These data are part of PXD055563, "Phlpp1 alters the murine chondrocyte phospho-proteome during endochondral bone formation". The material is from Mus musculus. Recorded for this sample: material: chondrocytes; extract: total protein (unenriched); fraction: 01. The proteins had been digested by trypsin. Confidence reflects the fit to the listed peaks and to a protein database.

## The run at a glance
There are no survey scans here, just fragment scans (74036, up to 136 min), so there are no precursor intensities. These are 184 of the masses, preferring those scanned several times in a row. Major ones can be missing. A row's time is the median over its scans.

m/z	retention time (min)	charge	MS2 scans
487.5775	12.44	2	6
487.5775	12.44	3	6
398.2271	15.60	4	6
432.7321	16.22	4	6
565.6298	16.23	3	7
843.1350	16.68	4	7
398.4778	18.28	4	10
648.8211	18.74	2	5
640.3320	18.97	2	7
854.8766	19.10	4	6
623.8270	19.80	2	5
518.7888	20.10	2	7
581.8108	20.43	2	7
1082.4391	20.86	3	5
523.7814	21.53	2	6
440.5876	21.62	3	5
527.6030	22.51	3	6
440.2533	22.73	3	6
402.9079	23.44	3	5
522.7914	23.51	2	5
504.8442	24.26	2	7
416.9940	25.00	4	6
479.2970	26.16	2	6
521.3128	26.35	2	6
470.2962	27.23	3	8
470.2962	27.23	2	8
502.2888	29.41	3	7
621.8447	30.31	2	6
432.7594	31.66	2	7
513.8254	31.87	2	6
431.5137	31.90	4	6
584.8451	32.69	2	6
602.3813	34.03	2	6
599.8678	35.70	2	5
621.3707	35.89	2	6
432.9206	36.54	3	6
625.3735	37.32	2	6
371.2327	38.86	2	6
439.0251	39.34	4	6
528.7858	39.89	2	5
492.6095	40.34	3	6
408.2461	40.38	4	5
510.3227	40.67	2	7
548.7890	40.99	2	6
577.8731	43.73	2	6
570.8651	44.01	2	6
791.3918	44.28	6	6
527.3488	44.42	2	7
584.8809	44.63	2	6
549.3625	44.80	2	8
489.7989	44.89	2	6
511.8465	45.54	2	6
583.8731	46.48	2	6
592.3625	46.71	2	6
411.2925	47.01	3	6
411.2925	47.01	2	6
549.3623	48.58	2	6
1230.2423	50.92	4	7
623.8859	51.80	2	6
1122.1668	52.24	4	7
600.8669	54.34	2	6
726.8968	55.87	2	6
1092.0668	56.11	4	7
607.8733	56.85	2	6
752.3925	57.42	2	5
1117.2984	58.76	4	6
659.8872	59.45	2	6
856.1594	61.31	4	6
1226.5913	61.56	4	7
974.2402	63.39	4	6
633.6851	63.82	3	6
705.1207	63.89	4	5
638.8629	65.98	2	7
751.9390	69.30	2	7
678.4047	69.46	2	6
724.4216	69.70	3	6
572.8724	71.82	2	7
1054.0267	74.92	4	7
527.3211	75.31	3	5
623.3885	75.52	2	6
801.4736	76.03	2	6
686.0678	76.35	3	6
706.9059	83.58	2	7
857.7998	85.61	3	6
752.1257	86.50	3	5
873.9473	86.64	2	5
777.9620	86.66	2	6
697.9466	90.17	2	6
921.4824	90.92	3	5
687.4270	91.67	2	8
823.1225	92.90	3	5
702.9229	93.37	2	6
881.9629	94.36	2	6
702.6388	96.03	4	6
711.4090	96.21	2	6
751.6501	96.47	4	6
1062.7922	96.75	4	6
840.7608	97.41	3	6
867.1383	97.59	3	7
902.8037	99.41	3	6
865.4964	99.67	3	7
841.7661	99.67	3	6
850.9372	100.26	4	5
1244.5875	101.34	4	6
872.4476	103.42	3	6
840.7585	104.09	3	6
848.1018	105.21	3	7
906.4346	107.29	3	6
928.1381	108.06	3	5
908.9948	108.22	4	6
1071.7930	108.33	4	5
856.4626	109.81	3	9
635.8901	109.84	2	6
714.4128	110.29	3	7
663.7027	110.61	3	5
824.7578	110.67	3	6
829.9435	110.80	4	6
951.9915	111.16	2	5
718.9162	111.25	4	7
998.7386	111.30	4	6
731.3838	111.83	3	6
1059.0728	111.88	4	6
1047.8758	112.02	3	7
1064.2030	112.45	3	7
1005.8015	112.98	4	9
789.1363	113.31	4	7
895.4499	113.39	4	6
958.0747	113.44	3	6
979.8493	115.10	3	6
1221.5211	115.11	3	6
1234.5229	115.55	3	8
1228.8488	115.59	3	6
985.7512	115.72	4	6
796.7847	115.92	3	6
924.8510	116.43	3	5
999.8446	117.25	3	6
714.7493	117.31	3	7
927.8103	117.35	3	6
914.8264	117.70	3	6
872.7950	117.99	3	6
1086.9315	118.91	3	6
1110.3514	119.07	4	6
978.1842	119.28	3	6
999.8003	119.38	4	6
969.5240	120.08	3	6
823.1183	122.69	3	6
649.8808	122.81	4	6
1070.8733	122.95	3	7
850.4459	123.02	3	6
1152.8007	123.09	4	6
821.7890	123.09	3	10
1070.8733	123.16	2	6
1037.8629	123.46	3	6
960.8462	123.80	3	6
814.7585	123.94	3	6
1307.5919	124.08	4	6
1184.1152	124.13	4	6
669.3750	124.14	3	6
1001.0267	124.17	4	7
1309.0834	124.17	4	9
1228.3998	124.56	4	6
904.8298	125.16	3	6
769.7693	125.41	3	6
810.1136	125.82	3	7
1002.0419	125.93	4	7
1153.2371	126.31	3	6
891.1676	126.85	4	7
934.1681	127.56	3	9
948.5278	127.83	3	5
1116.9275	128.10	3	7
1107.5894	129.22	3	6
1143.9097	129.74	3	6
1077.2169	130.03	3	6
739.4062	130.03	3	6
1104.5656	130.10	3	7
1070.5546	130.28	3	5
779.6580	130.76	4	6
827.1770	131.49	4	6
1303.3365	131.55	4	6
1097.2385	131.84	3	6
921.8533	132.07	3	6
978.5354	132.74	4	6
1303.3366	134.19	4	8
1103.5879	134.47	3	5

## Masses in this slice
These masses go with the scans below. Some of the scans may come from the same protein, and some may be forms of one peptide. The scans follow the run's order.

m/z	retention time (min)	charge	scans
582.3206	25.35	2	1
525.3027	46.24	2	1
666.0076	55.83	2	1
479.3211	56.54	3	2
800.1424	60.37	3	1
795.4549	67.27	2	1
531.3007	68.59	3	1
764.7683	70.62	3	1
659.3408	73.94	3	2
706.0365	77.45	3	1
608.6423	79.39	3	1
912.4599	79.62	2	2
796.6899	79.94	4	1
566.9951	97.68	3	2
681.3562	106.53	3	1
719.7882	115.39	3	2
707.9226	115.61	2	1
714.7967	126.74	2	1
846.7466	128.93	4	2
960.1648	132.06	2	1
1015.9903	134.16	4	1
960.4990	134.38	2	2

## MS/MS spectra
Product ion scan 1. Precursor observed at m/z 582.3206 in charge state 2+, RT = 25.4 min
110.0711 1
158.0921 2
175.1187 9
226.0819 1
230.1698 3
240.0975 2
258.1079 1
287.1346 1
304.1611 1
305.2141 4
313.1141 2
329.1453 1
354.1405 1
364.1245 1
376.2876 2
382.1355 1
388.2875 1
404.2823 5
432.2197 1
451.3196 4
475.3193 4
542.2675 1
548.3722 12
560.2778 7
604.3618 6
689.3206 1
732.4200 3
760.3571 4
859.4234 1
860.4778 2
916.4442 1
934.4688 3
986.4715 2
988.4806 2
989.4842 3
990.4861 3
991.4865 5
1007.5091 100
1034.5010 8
Call: (+304.21)-VAEQQER
Probability: 0.99
Explained peaks:
* 158.0921 = y1-NH3
* 175.1187 = y1
* 287.1346 = y2-NH3
* 304.1611 = y2
* 305.2141 = intact tag
* 329.1453 = int. AEQ
* 376.2876 = a1
* 404.2823 = b1
* 432.2197 = y3
* 475.3193 = b2
* 542.2675 = y4-H2O
* 560.2778 = y4
* 604.3618 = b3
* 689.3206 = y5
* 732.4200 = b4
* 760.3571 = y6
* 860.4778 = b5

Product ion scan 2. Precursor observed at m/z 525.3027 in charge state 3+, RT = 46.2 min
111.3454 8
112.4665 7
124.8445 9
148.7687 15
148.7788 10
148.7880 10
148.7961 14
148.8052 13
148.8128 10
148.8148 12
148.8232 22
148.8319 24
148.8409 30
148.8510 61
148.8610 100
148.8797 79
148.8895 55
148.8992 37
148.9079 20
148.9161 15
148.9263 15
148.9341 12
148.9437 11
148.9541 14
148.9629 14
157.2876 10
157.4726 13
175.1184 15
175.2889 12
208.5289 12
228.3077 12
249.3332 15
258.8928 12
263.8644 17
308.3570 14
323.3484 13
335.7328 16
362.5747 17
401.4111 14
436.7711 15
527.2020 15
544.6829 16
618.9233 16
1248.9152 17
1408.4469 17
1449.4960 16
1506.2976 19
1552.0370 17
Call: none found

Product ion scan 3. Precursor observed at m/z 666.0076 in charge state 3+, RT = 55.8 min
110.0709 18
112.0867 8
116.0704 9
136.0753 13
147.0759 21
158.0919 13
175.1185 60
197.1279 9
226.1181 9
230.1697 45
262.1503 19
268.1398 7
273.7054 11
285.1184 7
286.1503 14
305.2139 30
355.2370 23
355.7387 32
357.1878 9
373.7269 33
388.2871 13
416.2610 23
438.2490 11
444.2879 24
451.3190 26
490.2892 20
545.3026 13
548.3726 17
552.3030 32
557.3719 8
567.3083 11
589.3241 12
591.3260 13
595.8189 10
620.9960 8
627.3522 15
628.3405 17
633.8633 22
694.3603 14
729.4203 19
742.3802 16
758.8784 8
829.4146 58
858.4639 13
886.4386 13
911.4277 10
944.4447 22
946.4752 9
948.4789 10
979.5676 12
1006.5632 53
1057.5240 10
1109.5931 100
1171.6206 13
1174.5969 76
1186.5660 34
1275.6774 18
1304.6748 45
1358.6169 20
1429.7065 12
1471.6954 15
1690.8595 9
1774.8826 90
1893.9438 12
Call: (+304.21)-RIGDELDSNM(+15.99)ELQR
Probability: 0.99
Explained peaks:
* 112.0867 = imm. R-NH3
* 158.0919 = y1-NH3
* 175.1185 = y1
* 286.1503 = y2-NH3
* 305.2139 = intact tag
* 373.7269 = b4^2
* 416.2610 = y3
* 438.2490 = b5^2
* 545.3026 = y4
* 552.3030 = b7^2
* 557.3719 = b2-NH3
* 595.8189 = b8^2
* 628.3405 = y5-CH4SO
* 729.4203 = b4-NH3
* 742.3802 = y6-CH4SO
* 829.4146 = y7-CH4SO
* 858.4639 = b5-NH3
* 944.4447 = y8-CH4SO
* 1057.5240 = y9-CH4SO
* 1186.5660 = y10-CH4SO
* 1304.6748 = b9
* 1358.6169 = y12-CH4SO
* 1471.6954 = y13-CH4SO

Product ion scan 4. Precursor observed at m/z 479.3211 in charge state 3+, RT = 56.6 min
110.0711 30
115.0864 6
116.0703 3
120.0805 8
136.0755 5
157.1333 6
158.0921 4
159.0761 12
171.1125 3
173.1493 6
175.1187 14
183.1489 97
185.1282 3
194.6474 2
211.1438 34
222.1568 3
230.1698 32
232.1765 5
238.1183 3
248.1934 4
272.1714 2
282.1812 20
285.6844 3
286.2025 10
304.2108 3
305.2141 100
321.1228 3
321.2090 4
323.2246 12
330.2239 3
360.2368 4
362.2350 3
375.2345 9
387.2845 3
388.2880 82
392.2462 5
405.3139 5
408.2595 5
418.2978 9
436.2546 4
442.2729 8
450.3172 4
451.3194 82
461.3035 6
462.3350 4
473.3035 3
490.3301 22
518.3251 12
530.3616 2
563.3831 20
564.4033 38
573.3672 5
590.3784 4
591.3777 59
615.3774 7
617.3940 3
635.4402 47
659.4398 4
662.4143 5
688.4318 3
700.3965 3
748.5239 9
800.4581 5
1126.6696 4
Call: TGK(+304.21)PIAIK(+304.21)
Probability: 0.99
Explained peaks:
* 159.0761 = b2
* 282.1812 = int. PIA
* 305.2141 = intact tag
* 451.3194 = y1
* 563.3831 = a3
* 564.4033 = y2
* 573.3672 = b3-H2O
* 591.3777 = b3
* 635.4402 = y3
* 659.4398 = y7-NH3^2
* 688.4318 = b4
* 748.5239 = y4

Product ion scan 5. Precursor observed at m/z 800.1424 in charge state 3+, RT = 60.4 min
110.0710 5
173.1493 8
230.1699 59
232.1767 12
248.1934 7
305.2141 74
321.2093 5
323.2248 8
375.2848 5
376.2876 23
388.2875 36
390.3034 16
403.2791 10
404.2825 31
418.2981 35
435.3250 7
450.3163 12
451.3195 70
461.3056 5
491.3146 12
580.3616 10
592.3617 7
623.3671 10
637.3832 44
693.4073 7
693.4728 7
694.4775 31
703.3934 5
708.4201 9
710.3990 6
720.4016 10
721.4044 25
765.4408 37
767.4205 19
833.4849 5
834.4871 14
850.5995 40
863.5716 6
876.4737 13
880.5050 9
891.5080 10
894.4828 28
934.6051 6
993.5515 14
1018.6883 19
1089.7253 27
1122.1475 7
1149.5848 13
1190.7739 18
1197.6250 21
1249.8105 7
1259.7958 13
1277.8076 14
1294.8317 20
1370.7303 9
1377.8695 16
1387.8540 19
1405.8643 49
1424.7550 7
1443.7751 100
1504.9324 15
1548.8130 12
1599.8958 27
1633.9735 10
Call: (+304.21)-IK(+304.21)PAATSQVEGAGEK(+304.21)
Probability: 0.99
Explained peaks:
* 305.2141 = intact tag
* 390.3034 = a1
* 418.2981 = b1
* 451.3195 = y1
* 580.3616 = y2
* 637.3832 = y3
* 708.4201 = y4
* 765.4408 = y5
* 850.5995 = b2
* 876.4737 = y6-H2O
* 894.4828 = y6
* 993.5515 = y7
* 1018.6883 = b4
* 1089.7253 = b5
* 1190.7739 = b6
* 1249.8105 = a7
* 1259.7958 = b7-H2O
* 1277.8076 = b7
* 1377.8695 = a8
* 1387.8540 = b8-H2O
* 1405.8643 = b8
* 1504.9324 = b9
* 1548.8130 = y13
* 1633.9735 = b10

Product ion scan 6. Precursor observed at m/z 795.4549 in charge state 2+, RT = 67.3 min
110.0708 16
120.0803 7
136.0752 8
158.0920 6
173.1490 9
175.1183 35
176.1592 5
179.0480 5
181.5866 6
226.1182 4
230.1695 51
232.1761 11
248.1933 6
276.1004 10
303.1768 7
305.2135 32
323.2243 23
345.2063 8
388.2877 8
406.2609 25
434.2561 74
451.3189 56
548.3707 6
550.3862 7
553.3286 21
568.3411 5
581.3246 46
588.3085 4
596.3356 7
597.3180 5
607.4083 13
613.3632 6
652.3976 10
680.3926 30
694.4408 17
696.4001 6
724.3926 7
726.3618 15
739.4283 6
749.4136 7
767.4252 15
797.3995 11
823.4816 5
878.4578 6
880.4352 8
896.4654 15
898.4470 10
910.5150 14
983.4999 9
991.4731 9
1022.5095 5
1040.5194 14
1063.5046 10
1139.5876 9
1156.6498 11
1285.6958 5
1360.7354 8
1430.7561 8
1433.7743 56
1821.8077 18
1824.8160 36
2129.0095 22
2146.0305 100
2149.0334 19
Call: (+304.21)-EFVSESGVK(+304.21)
Probability: 0.99
Explained peaks:
* 120.0803 = imm. F
* 305.2135 = intact tag
* 406.2609 = a1
* 434.2561 = b1
* 451.3189 = y1
* 550.3862 = y2
* 553.3286 = a2
* 581.3246 = b2
* 607.4083 = y3
* 652.3976 = a3
* 680.3926 = b3
* 694.4408 = y4
* 739.4283 = a4
* 749.4136 = b4-H2O
* 767.4252 = b4
* 823.4816 = y5
* 878.4578 = b5-H2O
* 896.4654 = b5
* 910.5150 = y6
* 983.4999 = b6
* 1022.5095 = b7-H2O
* 1040.5194 = b7
* 1139.5876 = b8
* 1156.6498 = y8

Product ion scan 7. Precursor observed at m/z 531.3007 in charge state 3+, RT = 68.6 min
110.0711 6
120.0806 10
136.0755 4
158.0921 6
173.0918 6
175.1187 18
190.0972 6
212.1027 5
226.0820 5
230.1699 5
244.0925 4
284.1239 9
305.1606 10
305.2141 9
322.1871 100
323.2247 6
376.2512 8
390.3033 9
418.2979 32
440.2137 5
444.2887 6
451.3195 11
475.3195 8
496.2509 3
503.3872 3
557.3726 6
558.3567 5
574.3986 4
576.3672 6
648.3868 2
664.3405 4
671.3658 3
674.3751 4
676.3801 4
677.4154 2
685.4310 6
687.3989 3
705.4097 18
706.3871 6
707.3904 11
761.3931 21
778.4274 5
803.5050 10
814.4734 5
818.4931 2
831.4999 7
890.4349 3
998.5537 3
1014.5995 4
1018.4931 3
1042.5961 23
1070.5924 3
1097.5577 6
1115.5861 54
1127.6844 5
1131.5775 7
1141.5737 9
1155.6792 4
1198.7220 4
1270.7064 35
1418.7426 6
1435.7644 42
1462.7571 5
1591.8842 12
Call: (+304.21)-RLQEPNLDFR
Probability: 0.99
Explained peaks:
* 120.0806 = imm. F
* 158.0921 = y1-NH3
* 175.1187 = y1
* 212.1027 = int. PN
* 305.1606 = y2-NH3
* 305.2141 = intact tag
* 322.1871 = y2
* 440.2137 = int. PNLD
* 557.3726 = b2-NH3
* 574.3986 = b2
* 664.3405 = y5
* 685.4310 = b3-NH3
* 761.3931 = y6
* 803.5050 = a4
* 814.4734 = b4-NH3
* 831.4999 = b4
* 890.4349 = y7
* 1014.5995 = a6
* 1018.4931 = y8
* 1042.5961 = b6
* 1127.6844 = a7
* 1131.5775 = y9
* 1155.6792 = b7
* 1270.7064 = b8
* 1591.8842 = p

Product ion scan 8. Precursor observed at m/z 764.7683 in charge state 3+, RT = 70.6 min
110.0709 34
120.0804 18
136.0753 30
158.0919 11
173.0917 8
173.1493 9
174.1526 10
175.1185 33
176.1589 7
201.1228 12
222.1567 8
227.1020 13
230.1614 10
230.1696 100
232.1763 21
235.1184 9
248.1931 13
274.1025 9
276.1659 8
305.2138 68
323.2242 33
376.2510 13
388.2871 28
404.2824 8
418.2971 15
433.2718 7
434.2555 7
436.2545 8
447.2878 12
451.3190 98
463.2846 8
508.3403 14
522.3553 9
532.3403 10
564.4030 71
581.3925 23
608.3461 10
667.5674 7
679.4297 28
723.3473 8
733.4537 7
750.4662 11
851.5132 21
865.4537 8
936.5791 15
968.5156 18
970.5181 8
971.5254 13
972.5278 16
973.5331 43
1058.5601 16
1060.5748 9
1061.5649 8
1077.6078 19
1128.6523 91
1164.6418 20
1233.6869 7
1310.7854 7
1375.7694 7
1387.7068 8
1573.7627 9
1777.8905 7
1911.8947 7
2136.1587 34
Call: (+304.21)-K(+304.21)EFDSPETADLK(+304.21)
Probability: 0.98
Explained peaks:
* 120.0804 = imm. F
* 305.2138 = intact tag
* 451.3190 = y1
* 564.4030 = y2
* 608.3461 = b5^2
* 679.4297 = y3
* 750.4662 = y4
* 851.5132 = y5
* 1060.5748 = y7-NH3
* 1077.6078 = y7
* 1128.6523 = b4
* 1164.6418 = y8

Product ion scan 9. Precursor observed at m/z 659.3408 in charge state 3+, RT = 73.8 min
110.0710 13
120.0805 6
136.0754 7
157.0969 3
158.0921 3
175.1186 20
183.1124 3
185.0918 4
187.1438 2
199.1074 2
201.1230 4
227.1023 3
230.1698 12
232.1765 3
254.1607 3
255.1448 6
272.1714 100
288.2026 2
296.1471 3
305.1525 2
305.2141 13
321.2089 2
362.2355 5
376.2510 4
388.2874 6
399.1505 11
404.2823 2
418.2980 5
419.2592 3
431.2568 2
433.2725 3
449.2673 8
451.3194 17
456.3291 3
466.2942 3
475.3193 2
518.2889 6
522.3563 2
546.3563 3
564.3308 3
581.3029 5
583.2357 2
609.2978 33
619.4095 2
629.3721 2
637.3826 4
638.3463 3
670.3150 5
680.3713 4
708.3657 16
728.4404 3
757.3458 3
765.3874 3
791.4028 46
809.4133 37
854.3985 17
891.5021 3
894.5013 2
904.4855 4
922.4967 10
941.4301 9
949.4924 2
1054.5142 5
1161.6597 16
Call: (+304.21)-GSC(+57.02)VTLLSPSPEGDPR
Probability: 0.99
Explained peaks:
* 157.0969 = int. SP-CO
* 158.0921 = y1-NH3
* 175.1186 = y1
* 183.1124 = int. VT-H2O
* 185.0918 = int. SP
* 199.1074 = int. PE-CO
* 201.1230 = int. VT
* 227.1023 = int. PE
* 254.1607 = y2-H2O
* 255.1448 = y2-NH3
* 272.1714 = y2
* 305.2141 = intact tag
* 362.2355 = b1
* 399.1505 = int. PEGD
* 431.2568 = b2-H2O
* 449.2673 = b2
* 581.3029 = a3
* 583.2357 = int. PSPEGD
* 609.2978 = b3
* 670.3150 = y6
* 680.3713 = a4
* 708.3657 = b4
* 757.3458 = y7
* 791.4028 = b5-H2O
* 809.4133 = b5
* 854.3985 = y8
* 894.5013 = a6
* 904.4855 = b6-H2O
* 922.4967 = b6
* 941.4301 = y9
* 1054.5142 = y10

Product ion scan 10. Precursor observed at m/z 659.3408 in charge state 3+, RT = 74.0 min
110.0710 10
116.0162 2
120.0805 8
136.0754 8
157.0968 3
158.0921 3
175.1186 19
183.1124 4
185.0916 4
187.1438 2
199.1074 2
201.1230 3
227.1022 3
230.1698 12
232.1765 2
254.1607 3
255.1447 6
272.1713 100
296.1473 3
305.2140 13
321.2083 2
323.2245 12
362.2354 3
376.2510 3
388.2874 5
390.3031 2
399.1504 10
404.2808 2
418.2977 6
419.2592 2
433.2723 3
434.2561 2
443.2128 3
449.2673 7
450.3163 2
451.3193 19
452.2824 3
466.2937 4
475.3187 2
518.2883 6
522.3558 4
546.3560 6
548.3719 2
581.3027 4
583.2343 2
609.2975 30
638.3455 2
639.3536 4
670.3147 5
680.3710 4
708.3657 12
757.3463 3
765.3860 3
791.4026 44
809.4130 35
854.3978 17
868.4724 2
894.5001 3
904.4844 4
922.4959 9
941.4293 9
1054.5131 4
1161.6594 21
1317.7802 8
Same precursor as scan 9 and at about the same time. Shared peaks include scan 9's b6, y1, y2, y6, y7, y8, y9 and y10.
Call: (+304.21)-GSC(+57.02)VTLLSPSPEGDPR
Probability: 0.99
Explained peaks:
* 157.0968 = int. SP-CO
* 158.0921 = y1-NH3
* 175.1186 = y1
* 183.1124 = int. VT-H2O
* 185.0916 = int. SP
* 199.1074 = int. PE-CO
* 201.1230 = int. VT
* 227.1022 = int. PE
* 254.1607 = y2-H2O
* 255.1447 = y2-NH3
* 272.1713 = y2
* 305.2140 = intact tag
* 362.2354 = b1
* 399.1504 = int. PEGD
* 449.2673 = b2
* 581.3027 = a3
* 583.2343 = int. PSPEGD
* 609.2975 = b3
* 670.3147 = y6
* 680.3710 = a4
* 708.3657 = b4
* 757.3463 = y7
* 791.4026 = b5-H2O
* 809.4130 = b5
* 854.3978 = y8
* 894.5001 = a6
* 904.4844 = b6-H2O
* 922.4959 = b6
* 941.4293 = y9
* 1054.5131 = y10

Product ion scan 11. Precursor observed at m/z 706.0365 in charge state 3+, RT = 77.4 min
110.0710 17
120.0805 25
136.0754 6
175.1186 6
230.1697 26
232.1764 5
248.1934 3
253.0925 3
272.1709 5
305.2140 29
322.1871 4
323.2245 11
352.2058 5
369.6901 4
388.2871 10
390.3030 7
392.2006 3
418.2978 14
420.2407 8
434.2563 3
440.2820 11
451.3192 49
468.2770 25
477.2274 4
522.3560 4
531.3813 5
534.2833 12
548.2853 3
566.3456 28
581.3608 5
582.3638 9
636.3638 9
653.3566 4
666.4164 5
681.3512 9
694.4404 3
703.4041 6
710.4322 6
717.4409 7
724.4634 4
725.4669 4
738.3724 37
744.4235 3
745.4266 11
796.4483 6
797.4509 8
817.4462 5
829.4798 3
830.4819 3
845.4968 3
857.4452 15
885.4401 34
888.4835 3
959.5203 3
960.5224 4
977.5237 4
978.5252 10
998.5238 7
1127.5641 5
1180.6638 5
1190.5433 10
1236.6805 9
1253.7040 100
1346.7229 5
Call: (+304.21)-DNFGFIETANHDK(+304.21)
Probability: 0.99
Explained peaks:
* 110.0710 = imm. H
* 120.0805 = imm. F
* 305.2140 = intact tag
* 352.2058 = y3^2
* 420.2407 = b1
* 451.3192 = y1
* 534.2833 = b2
* 566.3456 = y2
* 653.3566 = a3
* 681.3512 = b3
* 703.4041 = y3
* 738.3724 = b4
* 817.4462 = y4
* 857.4452 = a5
* 885.4401 = b5
* 888.4835 = y5
* 998.5238 = b6
* 1127.5641 = b7

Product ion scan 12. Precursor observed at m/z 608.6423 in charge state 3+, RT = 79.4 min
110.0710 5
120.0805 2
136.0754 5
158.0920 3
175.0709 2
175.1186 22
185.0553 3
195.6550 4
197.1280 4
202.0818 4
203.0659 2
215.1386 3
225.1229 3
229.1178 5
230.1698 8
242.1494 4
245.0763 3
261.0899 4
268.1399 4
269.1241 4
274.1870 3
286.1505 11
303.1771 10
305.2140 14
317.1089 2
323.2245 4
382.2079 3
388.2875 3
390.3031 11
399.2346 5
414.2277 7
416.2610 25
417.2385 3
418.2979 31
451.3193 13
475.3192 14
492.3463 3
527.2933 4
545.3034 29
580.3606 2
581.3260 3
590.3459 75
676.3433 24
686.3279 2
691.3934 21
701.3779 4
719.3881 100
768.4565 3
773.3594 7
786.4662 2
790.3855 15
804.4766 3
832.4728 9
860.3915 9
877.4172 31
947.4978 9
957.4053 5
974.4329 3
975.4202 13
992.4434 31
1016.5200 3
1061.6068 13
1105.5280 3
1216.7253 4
Against scan 3, this peptide measures about 172.10 Da lighter. Shared peaks include that scan's y1, y3 and y4.
Call: (+304.21)-IGDELDSNMELQR
Probability: 0.99
Explained peaks:
* 158.0920 = y1-NH3
* 175.0709 = int. DS-CO
* 175.1186 = y1
* 185.0553 = int. DS-H2O
* 202.0818 = int. SN
* 203.0659 = int. DS
* 229.1178 = int. LD
* 242.1494 = int. LQ
* 245.0763 = int. DE
* 261.0899 = int. ME
* 286.1505 = y2-NH3
* 303.1771 = y2
* 305.2140 = intact tag
* 317.1089 = int. DSN
* 390.3031 = a1
* 399.2346 = y3-NH3
* 416.2610 = y3
* 418.2979 = b1
* 475.3192 = b2
* 527.2933 = y4-H2O
* 545.3034 = y4
* 590.3459 = b3
* 676.3433 = y5
* 691.3934 = a4
* 701.3779 = b4-H2O
* 719.3881 = b4
* 773.3594 = y6-NH3
* 790.3855 = y6
* 804.4766 = a5
* 832.4728 = b5
* 860.3915 = y7-NH3
* 877.4172 = y7
* 947.4978 = b6
* 974.4329 = y8-H2O
* 975.4202 = y8-NH3
* 992.4434 = y8
* 1016.5200 = b7-H2O
* 1105.5280 = y9

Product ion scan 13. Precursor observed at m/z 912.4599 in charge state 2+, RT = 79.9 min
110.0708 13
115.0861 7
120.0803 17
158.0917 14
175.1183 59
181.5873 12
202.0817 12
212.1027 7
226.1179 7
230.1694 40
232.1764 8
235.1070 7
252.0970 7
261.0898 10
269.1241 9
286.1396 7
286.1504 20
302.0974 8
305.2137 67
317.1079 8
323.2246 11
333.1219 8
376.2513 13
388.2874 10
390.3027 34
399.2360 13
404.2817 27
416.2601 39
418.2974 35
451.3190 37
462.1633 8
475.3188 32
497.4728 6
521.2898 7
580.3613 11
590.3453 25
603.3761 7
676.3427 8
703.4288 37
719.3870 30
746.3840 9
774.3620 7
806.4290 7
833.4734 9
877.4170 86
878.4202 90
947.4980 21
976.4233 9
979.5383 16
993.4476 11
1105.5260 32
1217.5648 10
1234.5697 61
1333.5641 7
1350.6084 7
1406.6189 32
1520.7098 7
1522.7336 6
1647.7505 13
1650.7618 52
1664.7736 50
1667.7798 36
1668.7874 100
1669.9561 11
Same neutral mass as scan 12, in a different charge state. The peaks in common include scan 12's b3, b4, b6, y1, y3, y5, y7 and y9.
Call: (+304.21)-IGDELDSNMELQR
Probability: 0.99
Explained peaks:
* 158.0917 = y1-NH3
* 175.1183 = y1
* 286.1504 = y2-NH3
* 302.0974 = int. GDE
* 305.2137 = intact tag
* 317.1079 = int. DSN
* 333.1219 = int. SNM
* 390.3027 = a1
* 399.2360 = y3-NH3
* 416.2601 = y3
* 418.2974 = b1
* 462.1633 = int. SNME
* 475.3188 = b2
* 590.3453 = b3
* 676.3427 = y5
* 719.3870 = b4
* 877.4170 = y7
* 878.4202 = y7+i
* 947.4980 = b6
* 1105.5260 = y9
* 1234.5697 = y10
* 1406.6189 = y12

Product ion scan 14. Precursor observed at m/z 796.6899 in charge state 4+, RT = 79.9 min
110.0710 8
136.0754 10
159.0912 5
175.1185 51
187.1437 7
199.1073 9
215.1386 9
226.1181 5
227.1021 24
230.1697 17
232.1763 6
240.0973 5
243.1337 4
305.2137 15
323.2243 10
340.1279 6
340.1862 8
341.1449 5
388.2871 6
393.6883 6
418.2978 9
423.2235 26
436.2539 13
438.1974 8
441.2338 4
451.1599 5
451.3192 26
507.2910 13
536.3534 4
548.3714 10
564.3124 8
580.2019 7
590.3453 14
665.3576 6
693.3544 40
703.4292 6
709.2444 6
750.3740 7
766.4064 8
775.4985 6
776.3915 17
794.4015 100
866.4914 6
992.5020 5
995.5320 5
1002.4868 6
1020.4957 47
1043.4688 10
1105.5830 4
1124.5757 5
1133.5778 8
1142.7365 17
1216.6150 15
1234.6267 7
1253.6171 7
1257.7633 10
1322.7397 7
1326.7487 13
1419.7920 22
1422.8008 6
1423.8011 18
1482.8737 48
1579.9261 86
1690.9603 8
Call: (+304.21)-MAGETPELTLEQPPQDASTK(+304.21)K(+304.21)
Probability: 0.99
Explained peaks:
* 187.1437 = int. LT-CO
* 199.1073 = int. TP
* 215.1386 = int. LT
* 226.1181 = int. QP
* 227.1021 = int. PE
* 243.1337 = int. EL
* 305.2137 = intact tag
* 340.1862 = int. PEL
* 341.1449 = int. PQD
* 436.2539 = b1
* 438.1974 = int. PPQD
* 441.2338 = int. TPEL
* 451.3192 = y1
* 507.2910 = b2
* 536.3534 = y4^2
* 564.3124 = b3
* 665.3576 = a4
* 693.3544 = b4
* 766.4064 = a5
* 776.3915 = b5-H2O
* 794.4015 = b5
* 992.5020 = a7
* 1002.4868 = b7-H2O
* 1020.4957 = b7
* 1105.5830 = a8
* 1133.5778 = b8
* 1142.7365 = y5
* 1216.6150 = b9-H2O
* 1234.6267 = b9
* 1257.7633 = y6
* 1482.8737 = y8
* 1579.9261 = y9
* 1690.9603 = y10-NH3

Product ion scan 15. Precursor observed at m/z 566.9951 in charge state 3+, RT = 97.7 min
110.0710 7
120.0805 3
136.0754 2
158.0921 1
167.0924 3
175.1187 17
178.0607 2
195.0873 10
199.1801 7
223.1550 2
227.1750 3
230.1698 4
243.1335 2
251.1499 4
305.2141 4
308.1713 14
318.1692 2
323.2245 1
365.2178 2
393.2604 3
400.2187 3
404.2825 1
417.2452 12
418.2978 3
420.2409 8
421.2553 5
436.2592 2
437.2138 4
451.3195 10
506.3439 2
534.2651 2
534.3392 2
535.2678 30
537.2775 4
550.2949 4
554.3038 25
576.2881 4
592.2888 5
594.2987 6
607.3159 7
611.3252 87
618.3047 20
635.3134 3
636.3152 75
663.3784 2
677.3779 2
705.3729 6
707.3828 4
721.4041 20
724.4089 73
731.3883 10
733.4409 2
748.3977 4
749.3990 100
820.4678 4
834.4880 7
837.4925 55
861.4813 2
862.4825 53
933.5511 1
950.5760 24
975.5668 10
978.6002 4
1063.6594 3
Call: (+304.21)-DDTLLLIGHLER
Probability: 0.99
Explained peaks:
* 110.0710 = imm. H
* 158.0921 = y1-NH3
* 167.0924 = int. GH-CO
* 175.1187 = y1
* 195.0873 = int. GH
* 199.1801 = int. LL-CO
* 223.1550 = int. HL-CO
* 227.1750 = int. LL
* 243.1335 = int. LE
* 251.1499 = int. HL
* 305.2141 = intact tag
* 308.1713 = int. IGH
* 400.2187 = y3-NH3
* 417.2452 = y3
* 420.2409 = b1
* 421.2553 = int. LIGH
* 437.2138 = int. GHLE
* 535.2678 = b2
* 537.2775 = y4-NH3
* 554.3038 = y4
* 594.2987 = y5-NH3
* 611.3252 = y5
* 618.3047 = b3-H2O
* 636.3152 = b3
* 707.3828 = y6-NH3
* 721.4041 = a4
* 724.4089 = y6
* 731.3883 = b4-H2O
* 749.3990 = b4
* 820.4678 = y7-NH3
* 834.4880 = a5
* 837.4925 = y7
* 862.4825 = b5
* 933.5511 = y8-NH3
* 950.5760 = y8
* 975.5668 = b6
* 1063.6594 = y9

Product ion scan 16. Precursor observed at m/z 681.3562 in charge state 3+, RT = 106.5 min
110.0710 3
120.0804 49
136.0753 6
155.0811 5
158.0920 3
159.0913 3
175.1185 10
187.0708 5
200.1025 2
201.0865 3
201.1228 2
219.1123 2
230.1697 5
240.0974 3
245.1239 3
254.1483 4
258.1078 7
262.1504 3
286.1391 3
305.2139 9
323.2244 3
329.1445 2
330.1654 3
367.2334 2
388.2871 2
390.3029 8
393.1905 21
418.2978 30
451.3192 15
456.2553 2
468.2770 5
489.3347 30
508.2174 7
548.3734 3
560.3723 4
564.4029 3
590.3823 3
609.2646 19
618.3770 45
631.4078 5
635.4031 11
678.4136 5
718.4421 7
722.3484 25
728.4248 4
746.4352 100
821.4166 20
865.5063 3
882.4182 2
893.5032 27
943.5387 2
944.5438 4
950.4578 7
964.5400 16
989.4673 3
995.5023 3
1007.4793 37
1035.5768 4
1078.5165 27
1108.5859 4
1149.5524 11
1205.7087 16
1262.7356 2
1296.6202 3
Call: (+304.21)-LAEQFAAGEVLTDMSR
Probability: 0.99
Explained peaks:
* 120.0804 = imm. F
* 158.0920 = y1-NH3
* 175.1185 = y1
* 187.0708 = int. GE
* 200.1025 = int. AAG
* 201.0865 = int. AE
* 219.1123 = int. FA
* 240.0974 = int. EQ-H2O
* 245.1239 = y2-NH3
* 258.1078 = int. EQ
* 262.1504 = y2
* 286.1391 = int. GEV
* 305.2139 = intact tag
* 329.1445 = int. AEQ
* 330.1654 = int. LTD
* 390.3029 = a1
* 393.1905 = y3
* 418.2978 = b1
* 489.3347 = b2
* 508.2174 = y4
* 590.3823 = a3
* 609.2646 = y5
* 618.3770 = b3
* 718.4421 = a4
* 722.3484 = y6
* 728.4248 = b4-H2O
* 746.4352 = b4
* 821.4166 = y7
* 865.5063 = a5
* 893.5032 = b5
* 950.4578 = y8
* 964.5400 = b6
* 989.4673 = y9-H2O
* 1007.4793 = y9
* 1035.5768 = b7
* 1078.5165 = y10
* 1149.5524 = y11
* 1296.6202 = y12

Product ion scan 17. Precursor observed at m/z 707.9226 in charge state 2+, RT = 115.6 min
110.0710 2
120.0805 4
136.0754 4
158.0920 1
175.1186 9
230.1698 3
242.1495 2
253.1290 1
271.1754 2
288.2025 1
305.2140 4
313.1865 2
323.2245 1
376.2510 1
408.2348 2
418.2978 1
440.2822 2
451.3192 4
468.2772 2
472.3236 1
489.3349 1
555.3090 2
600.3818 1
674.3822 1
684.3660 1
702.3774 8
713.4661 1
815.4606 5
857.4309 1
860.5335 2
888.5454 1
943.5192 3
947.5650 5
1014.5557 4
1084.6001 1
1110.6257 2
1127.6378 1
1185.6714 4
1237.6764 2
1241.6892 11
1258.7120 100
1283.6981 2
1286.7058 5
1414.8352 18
Call: (+304.21)-YSFIQALIR
Probability: 0.99
Explained peaks:
* 120.0805 = imm. F
* 136.0754 = imm. Y
* 158.0920 = y1-NH3
* 175.1186 = y1
* 271.1754 = y2-NH3
* 288.2025 = y2
* 305.2140 = intact tag
* 313.1865 = int. IQA
* 440.2822 = a1
* 468.2772 = b1
* 472.3236 = y4
* 555.3090 = b2
* 600.3818 = y5
* 674.3822 = a3
* 684.3660 = b3-H2O
* 702.3774 = b3
* 713.4661 = y6
* 815.4606 = b4
* 860.5335 = y7
* 943.5192 = b5
* 947.5650 = y8
* 1014.5557 = b6
* 1127.6378 = b7
* 1414.8352 = p

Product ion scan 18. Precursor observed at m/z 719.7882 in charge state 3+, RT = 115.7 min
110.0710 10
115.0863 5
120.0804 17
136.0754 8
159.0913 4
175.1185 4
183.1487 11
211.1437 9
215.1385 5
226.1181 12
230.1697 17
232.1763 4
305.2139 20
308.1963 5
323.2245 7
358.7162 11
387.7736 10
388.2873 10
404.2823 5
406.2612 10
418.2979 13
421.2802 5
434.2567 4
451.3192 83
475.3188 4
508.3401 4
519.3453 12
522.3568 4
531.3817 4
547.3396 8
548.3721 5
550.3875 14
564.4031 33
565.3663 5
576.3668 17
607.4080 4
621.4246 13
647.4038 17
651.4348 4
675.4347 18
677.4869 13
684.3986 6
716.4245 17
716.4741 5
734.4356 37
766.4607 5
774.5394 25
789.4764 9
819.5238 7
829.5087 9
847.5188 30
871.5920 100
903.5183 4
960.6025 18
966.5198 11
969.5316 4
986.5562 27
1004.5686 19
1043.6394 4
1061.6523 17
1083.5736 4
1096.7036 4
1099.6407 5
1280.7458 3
Call: (+304.21)-TLQSLLTPQPPLLK(+304.21)
Probability: 0.99
Explained peaks:
* 183.1487 = int. PL-CO
* 211.1437 = int. PL
* 215.1385 = int. LT
* 226.1181 = int. PQ
* 305.2139 = intact tag
* 308.1963 = int. PPL
* 387.7736 = y4^2
* 406.2612 = b1
* 421.2802 = int. PPLL
* 451.3192 = y1
* 519.3453 = b2
* 564.4031 = y2
* 647.4038 = b3
* 677.4869 = y3
* 716.4245 = b4-H2O
* 734.4356 = b4
* 774.5394 = y4
* 819.5238 = a5
* 829.5087 = b5-H2O
* 847.5188 = b5
* 871.5920 = y5
* 960.6025 = b6
* 1043.6394 = b7-H2O
* 1061.6523 = b7
* 1096.7036 = y7

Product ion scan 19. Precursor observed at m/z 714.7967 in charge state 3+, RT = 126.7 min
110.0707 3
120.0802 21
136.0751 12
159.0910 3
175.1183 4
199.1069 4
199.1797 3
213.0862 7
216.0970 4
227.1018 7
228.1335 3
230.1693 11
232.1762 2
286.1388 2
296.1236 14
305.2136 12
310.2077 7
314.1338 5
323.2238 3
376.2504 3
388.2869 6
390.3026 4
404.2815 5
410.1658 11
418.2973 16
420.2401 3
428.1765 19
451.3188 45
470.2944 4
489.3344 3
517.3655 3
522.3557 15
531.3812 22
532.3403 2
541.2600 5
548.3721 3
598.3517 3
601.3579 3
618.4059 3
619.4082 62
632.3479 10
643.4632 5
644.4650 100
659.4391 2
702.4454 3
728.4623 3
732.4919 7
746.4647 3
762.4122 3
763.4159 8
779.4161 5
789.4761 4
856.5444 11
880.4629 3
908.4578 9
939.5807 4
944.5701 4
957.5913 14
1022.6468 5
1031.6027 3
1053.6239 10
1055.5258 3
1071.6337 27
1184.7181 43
Call: (+304.21)-ILLPDTNLLLLPAK(+304.21)
Probability: 0.99
Explained peaks:
* 213.0862 = int. PD
* 216.0970 = int. TN
* 228.1335 = int. NL
* 296.1236 = int. PDT-H2O
* 305.2136 = intact tag
* 310.2077 = y3^2
* 314.1338 = int. PDT
* 390.3026 = a1
* 418.2973 = b1
* 428.1765 = int. PDTN
* 451.3188 = y1
* 522.3557 = y2
* 531.3812 = b2
* 541.2600 = int. PDTNL
* 619.4082 = y3
* 644.4650 = b3
* 732.4919 = y4
* 856.5444 = b5
* 939.5807 = b6-H2O
* 957.5913 = b6
* 1053.6239 = b7-H2O
* 1071.6337 = b7
* 1184.7181 = b8

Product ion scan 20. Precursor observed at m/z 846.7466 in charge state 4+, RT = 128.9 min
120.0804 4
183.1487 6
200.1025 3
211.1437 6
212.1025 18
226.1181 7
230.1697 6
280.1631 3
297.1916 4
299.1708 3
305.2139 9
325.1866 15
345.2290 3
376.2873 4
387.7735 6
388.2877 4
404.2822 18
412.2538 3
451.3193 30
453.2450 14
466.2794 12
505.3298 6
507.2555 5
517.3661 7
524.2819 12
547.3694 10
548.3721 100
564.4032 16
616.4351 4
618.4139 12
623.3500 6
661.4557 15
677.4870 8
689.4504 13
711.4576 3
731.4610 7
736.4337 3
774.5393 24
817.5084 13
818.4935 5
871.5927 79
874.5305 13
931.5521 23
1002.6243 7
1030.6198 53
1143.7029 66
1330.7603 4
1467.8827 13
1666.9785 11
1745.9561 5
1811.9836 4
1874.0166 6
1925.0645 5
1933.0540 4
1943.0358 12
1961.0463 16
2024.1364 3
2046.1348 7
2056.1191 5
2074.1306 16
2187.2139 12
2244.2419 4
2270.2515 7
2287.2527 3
Relative to scan 18, the neutral mass is about 1226.61 Da heavier. The peaks in common include scan 18's y1, y2, y3, y4, y4^2 and y5. Shifted by that mass: that scan's b2 to 1745.9561 (b13 here), b3 to 1874.0166 (b14 here), b4 to 1961.0463 (b15 here), b5 to 2074.1306 (b16 here), b6 to 2187.2139 (b17 here).
Call: (+304.21)-VLVDSLVDDDRTLQSLLTPQPPLLK(+304.21)
Probability: 0.99
Explained peaks:
* 305.2139 = intact tag
* 376.2873 = a1
* 387.7735 = y4^2
* 404.2822 = b1
* 451.3193 = y1
* 517.3661 = b2
* 564.4032 = y2
* 616.4351 = b3
* 677.4870 = y3
* 731.4610 = b4
* 774.5393 = y4
* 818.4935 = b5
* 871.5927 = y5
* 1745.9561 = b13
* 1874.0166 = b14
* 1933.0540 = a15
* 1943.0358 = b15-H2O
* 1961.0463 = b15
* 2046.1348 = a16
* 2056.1191 = b16-H2O
* 2074.1306 = b16
* 2187.2139 = b17
* 2270.2515 = b18-H2O
Another precursor seems to contribute: (+304.21)-VTIAQGGVLPNIQAVLLPK(+304.21) (3+, m/z 847.20): b2 505.3298, y2 548.3721, b3 618.4139, y3 661.4557, b4 689.4504, b5 817.5084, b6 874.5305, b7 931.5521, b8 1030.6198, b9 1143.7029, b12 1467.8827, b14 1666.9785

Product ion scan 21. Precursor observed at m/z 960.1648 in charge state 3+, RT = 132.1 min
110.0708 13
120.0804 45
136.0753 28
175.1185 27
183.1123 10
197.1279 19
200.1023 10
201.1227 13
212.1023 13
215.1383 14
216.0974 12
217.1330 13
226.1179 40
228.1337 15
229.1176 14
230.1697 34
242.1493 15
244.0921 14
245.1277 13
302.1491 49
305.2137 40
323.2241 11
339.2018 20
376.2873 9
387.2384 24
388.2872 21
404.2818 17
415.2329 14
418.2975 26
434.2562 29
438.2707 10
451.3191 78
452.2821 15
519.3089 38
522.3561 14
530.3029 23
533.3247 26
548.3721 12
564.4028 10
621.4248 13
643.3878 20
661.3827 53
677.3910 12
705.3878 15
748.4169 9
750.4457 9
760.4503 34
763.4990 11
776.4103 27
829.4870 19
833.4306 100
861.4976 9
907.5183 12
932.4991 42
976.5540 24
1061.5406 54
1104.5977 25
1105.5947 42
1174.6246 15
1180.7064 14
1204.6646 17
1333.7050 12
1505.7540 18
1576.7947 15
Call: (+304.21)-EVQDGVELQAGDEVEFSVILNQR
Probability: 0.99
Explained peaks:
* 120.0804 = imm. F
* 175.1185 = y1
* 200.1023 = int. QA
* 201.1227 = int. VE-CO
* 216.0974 = int. QD-CO
* 228.1337 = int. VQ
* 229.1176 = int. VE
* 242.1493 = int. LQ
* 244.0921 = int. QD
* 305.2137 = intact tag
* 434.2562 = b1
* 530.3029 = y4
* 533.3247 = b2
* 643.3878 = y5
* 661.3827 = b3
* 748.4169 = a4
* 776.4103 = b4
* 829.4870 = y7
* 833.4306 = b5
* 932.4991 = b6
* 976.5540 = y8
* 1061.5406 = b7
* 1105.5947 = y9
* 1174.6246 = b8
* 1204.6646 = y10
* 1333.7050 = y11
* 1505.7540 = y13
* 1576.7947 = y14

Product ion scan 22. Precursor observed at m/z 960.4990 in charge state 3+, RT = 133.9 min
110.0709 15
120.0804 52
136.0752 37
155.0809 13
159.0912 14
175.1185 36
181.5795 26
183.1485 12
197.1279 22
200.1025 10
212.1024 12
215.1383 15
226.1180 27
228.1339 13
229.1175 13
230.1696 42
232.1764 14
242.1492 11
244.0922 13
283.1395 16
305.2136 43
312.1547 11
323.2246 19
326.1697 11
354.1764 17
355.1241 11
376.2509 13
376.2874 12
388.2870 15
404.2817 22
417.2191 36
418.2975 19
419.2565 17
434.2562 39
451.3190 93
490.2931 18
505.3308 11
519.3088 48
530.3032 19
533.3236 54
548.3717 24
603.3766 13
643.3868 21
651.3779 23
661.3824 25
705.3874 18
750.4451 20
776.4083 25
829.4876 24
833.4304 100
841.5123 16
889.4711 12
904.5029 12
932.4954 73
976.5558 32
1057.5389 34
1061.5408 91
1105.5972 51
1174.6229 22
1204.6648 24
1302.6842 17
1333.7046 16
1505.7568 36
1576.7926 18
Call: (+304.21)-EVQDGVELQAGDEVEFSVILNQR with an M+1 precursor
Probability: 0.99
Explained peaks:
* 120.0804 = imm. F
* 175.1185 = y1
* 200.1025 = int. QA
* 228.1339 = int. VQ
* 229.1175 = int. VE
* 242.1492 = int. LQ
* 244.0922 = int. QD
* 305.2136 = intact tag
* 417.2191 = y3
* 434.2562 = b1
* 505.3308 = a2
* 530.3032 = y4
* 533.3236 = b2
* 643.3868 = y5
* 661.3824 = b3
* 776.4083 = b4
* 829.4876 = y7
* 833.4304 = b5
* 904.5029 = a6
* 932.4954 = b6
* 976.5558 = y8
* 1061.5408 = b7
* 1105.5972 = y9
* 1174.6229 = b8
* 1204.6648 = y10
* 1302.6842 = b9
* 1333.7046 = y11
* 1505.7568 = y13
* 1576.7926 = y14

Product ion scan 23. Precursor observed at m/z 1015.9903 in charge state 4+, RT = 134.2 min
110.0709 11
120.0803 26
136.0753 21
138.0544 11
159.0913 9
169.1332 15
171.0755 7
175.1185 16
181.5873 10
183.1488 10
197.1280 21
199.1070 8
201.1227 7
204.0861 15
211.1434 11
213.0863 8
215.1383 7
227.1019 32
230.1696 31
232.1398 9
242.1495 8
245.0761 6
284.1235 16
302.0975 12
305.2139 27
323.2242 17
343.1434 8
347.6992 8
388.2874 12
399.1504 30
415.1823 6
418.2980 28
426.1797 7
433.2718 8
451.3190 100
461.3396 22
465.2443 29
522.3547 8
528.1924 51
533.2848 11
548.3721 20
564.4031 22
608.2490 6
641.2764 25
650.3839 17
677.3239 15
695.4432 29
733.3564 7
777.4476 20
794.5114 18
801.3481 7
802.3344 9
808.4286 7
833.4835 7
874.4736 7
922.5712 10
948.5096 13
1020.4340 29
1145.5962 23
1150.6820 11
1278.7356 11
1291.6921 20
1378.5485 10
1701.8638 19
Call: (+304.21)-C(+57.02)PDGGDNPDSSNTALNMPVIPMNTIAEAVIEMINR
Probability: 0.60
Explained peaks:
* 175.1185 = y1
* 305.2139 = intact tag
* 465.2443 = b1
* 533.2848 = y4
* 677.3239 = b3
* 874.4736 = y7
* 948.5096 = y17-H2O^2
* 1020.4340 = b7
* 1145.5962 = y10
* 1701.8638 = y15

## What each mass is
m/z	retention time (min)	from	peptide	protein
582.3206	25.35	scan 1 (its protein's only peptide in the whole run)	(+304.21)-VAEQQER	Pbrm1 (rests on one peptide)
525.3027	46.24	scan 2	no label	-
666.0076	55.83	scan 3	(+304.21)-RIGDELDSNM(+15.99)ELQR	Bax
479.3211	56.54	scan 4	TGK(+304.21)PIAIK(+304.21)	Csde1
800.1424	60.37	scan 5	(+304.21)-IK(+304.21)PAATSQVEGAGEK(+304.21)	Znf512
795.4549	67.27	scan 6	(+304.21)-EFVSESGVK(+304.21)	Znf512
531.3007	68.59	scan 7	(+304.21)-RLQEPNLDFR	Nup205
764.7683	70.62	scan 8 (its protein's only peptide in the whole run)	(+304.21)-K(+304.21)EFDSPETADLK(+304.21)	Rcbtb1 (rests on one peptide)
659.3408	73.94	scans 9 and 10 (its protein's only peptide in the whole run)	(+304.21)-GSC(+57.02)VTLLSPSPEGDPR	Eng (rests on one peptide)
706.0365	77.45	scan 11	(+304.21)-DNFGFIETANHDK(+304.21)	Csde1
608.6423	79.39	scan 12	(+304.21)-IGDELDSNMELQR	Bax
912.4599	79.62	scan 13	(+304.21)-IGDELDSNMELQR	Bax
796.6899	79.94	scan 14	(+304.21)-MAGETPELTLEQPPQDASTK(+304.21)K(+304.21)	Bax
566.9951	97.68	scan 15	(+304.21)-DDTLLLIGHLER	Nup205
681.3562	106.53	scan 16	(+304.21)-LAEQFAAGEVLTDMSR	Vrk1
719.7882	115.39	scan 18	(+304.21)-TLQSLLTPQPPLLK(+304.21)	Nup205
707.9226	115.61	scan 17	(+304.21)-YSFIQALIR	Nup205
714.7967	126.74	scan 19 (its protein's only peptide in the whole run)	(+304.21)-ILLPDTNLLLLPAK(+304.21)	Sacs (rests on one peptide)
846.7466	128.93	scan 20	(+304.21)-VLVDSLVDDDRTLQSLLTPQPPLLK(+304.21)	Nup205
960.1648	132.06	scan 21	(+304.21)-EVQDGVELQAGDEVEFSVILNQR	Csde1
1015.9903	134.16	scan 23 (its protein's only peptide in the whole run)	(+304.21)-C(+57.02)PDGGDNPDSSNTALNMPVIPMNTIAEAVIEMINR (uncertain)	Ogt, if the peptide is right (rests on one peptide)
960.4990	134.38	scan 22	(+304.21)-EVQDGVELQAGDEVEFSVILNQR with an M+1 precursor	Csde1

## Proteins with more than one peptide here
- Scans 3, 12, 13 and 14: 3 peptides of Apoptosis regulator BAX (Bax, Q07813). These scans cover residues 38-58 and 65-78 of its 192 residues.
- Scans 4, 11, 21 and 22: 3 peptides of Cold shock domain-containing protein E1 (Csde1, Q91W50). These scans cover residues 79-86, 528-540 and 704-726 of its 798 residues.
- Scans 5 and 6: 2 peptides of Zinc finger protein 512 (Znf512, Q69Z99). These scans cover residues 83-97 and 450-458 of its 562 residues.
- Scans 7, 15, 17, 18 and 20: 5 peptides of MKIAA0225 protein (Nup205, Q6ZQG1). These scans cover residues 303-314, 1583-1607, 1995-2004 and 2048-2056 of its 2067 residues.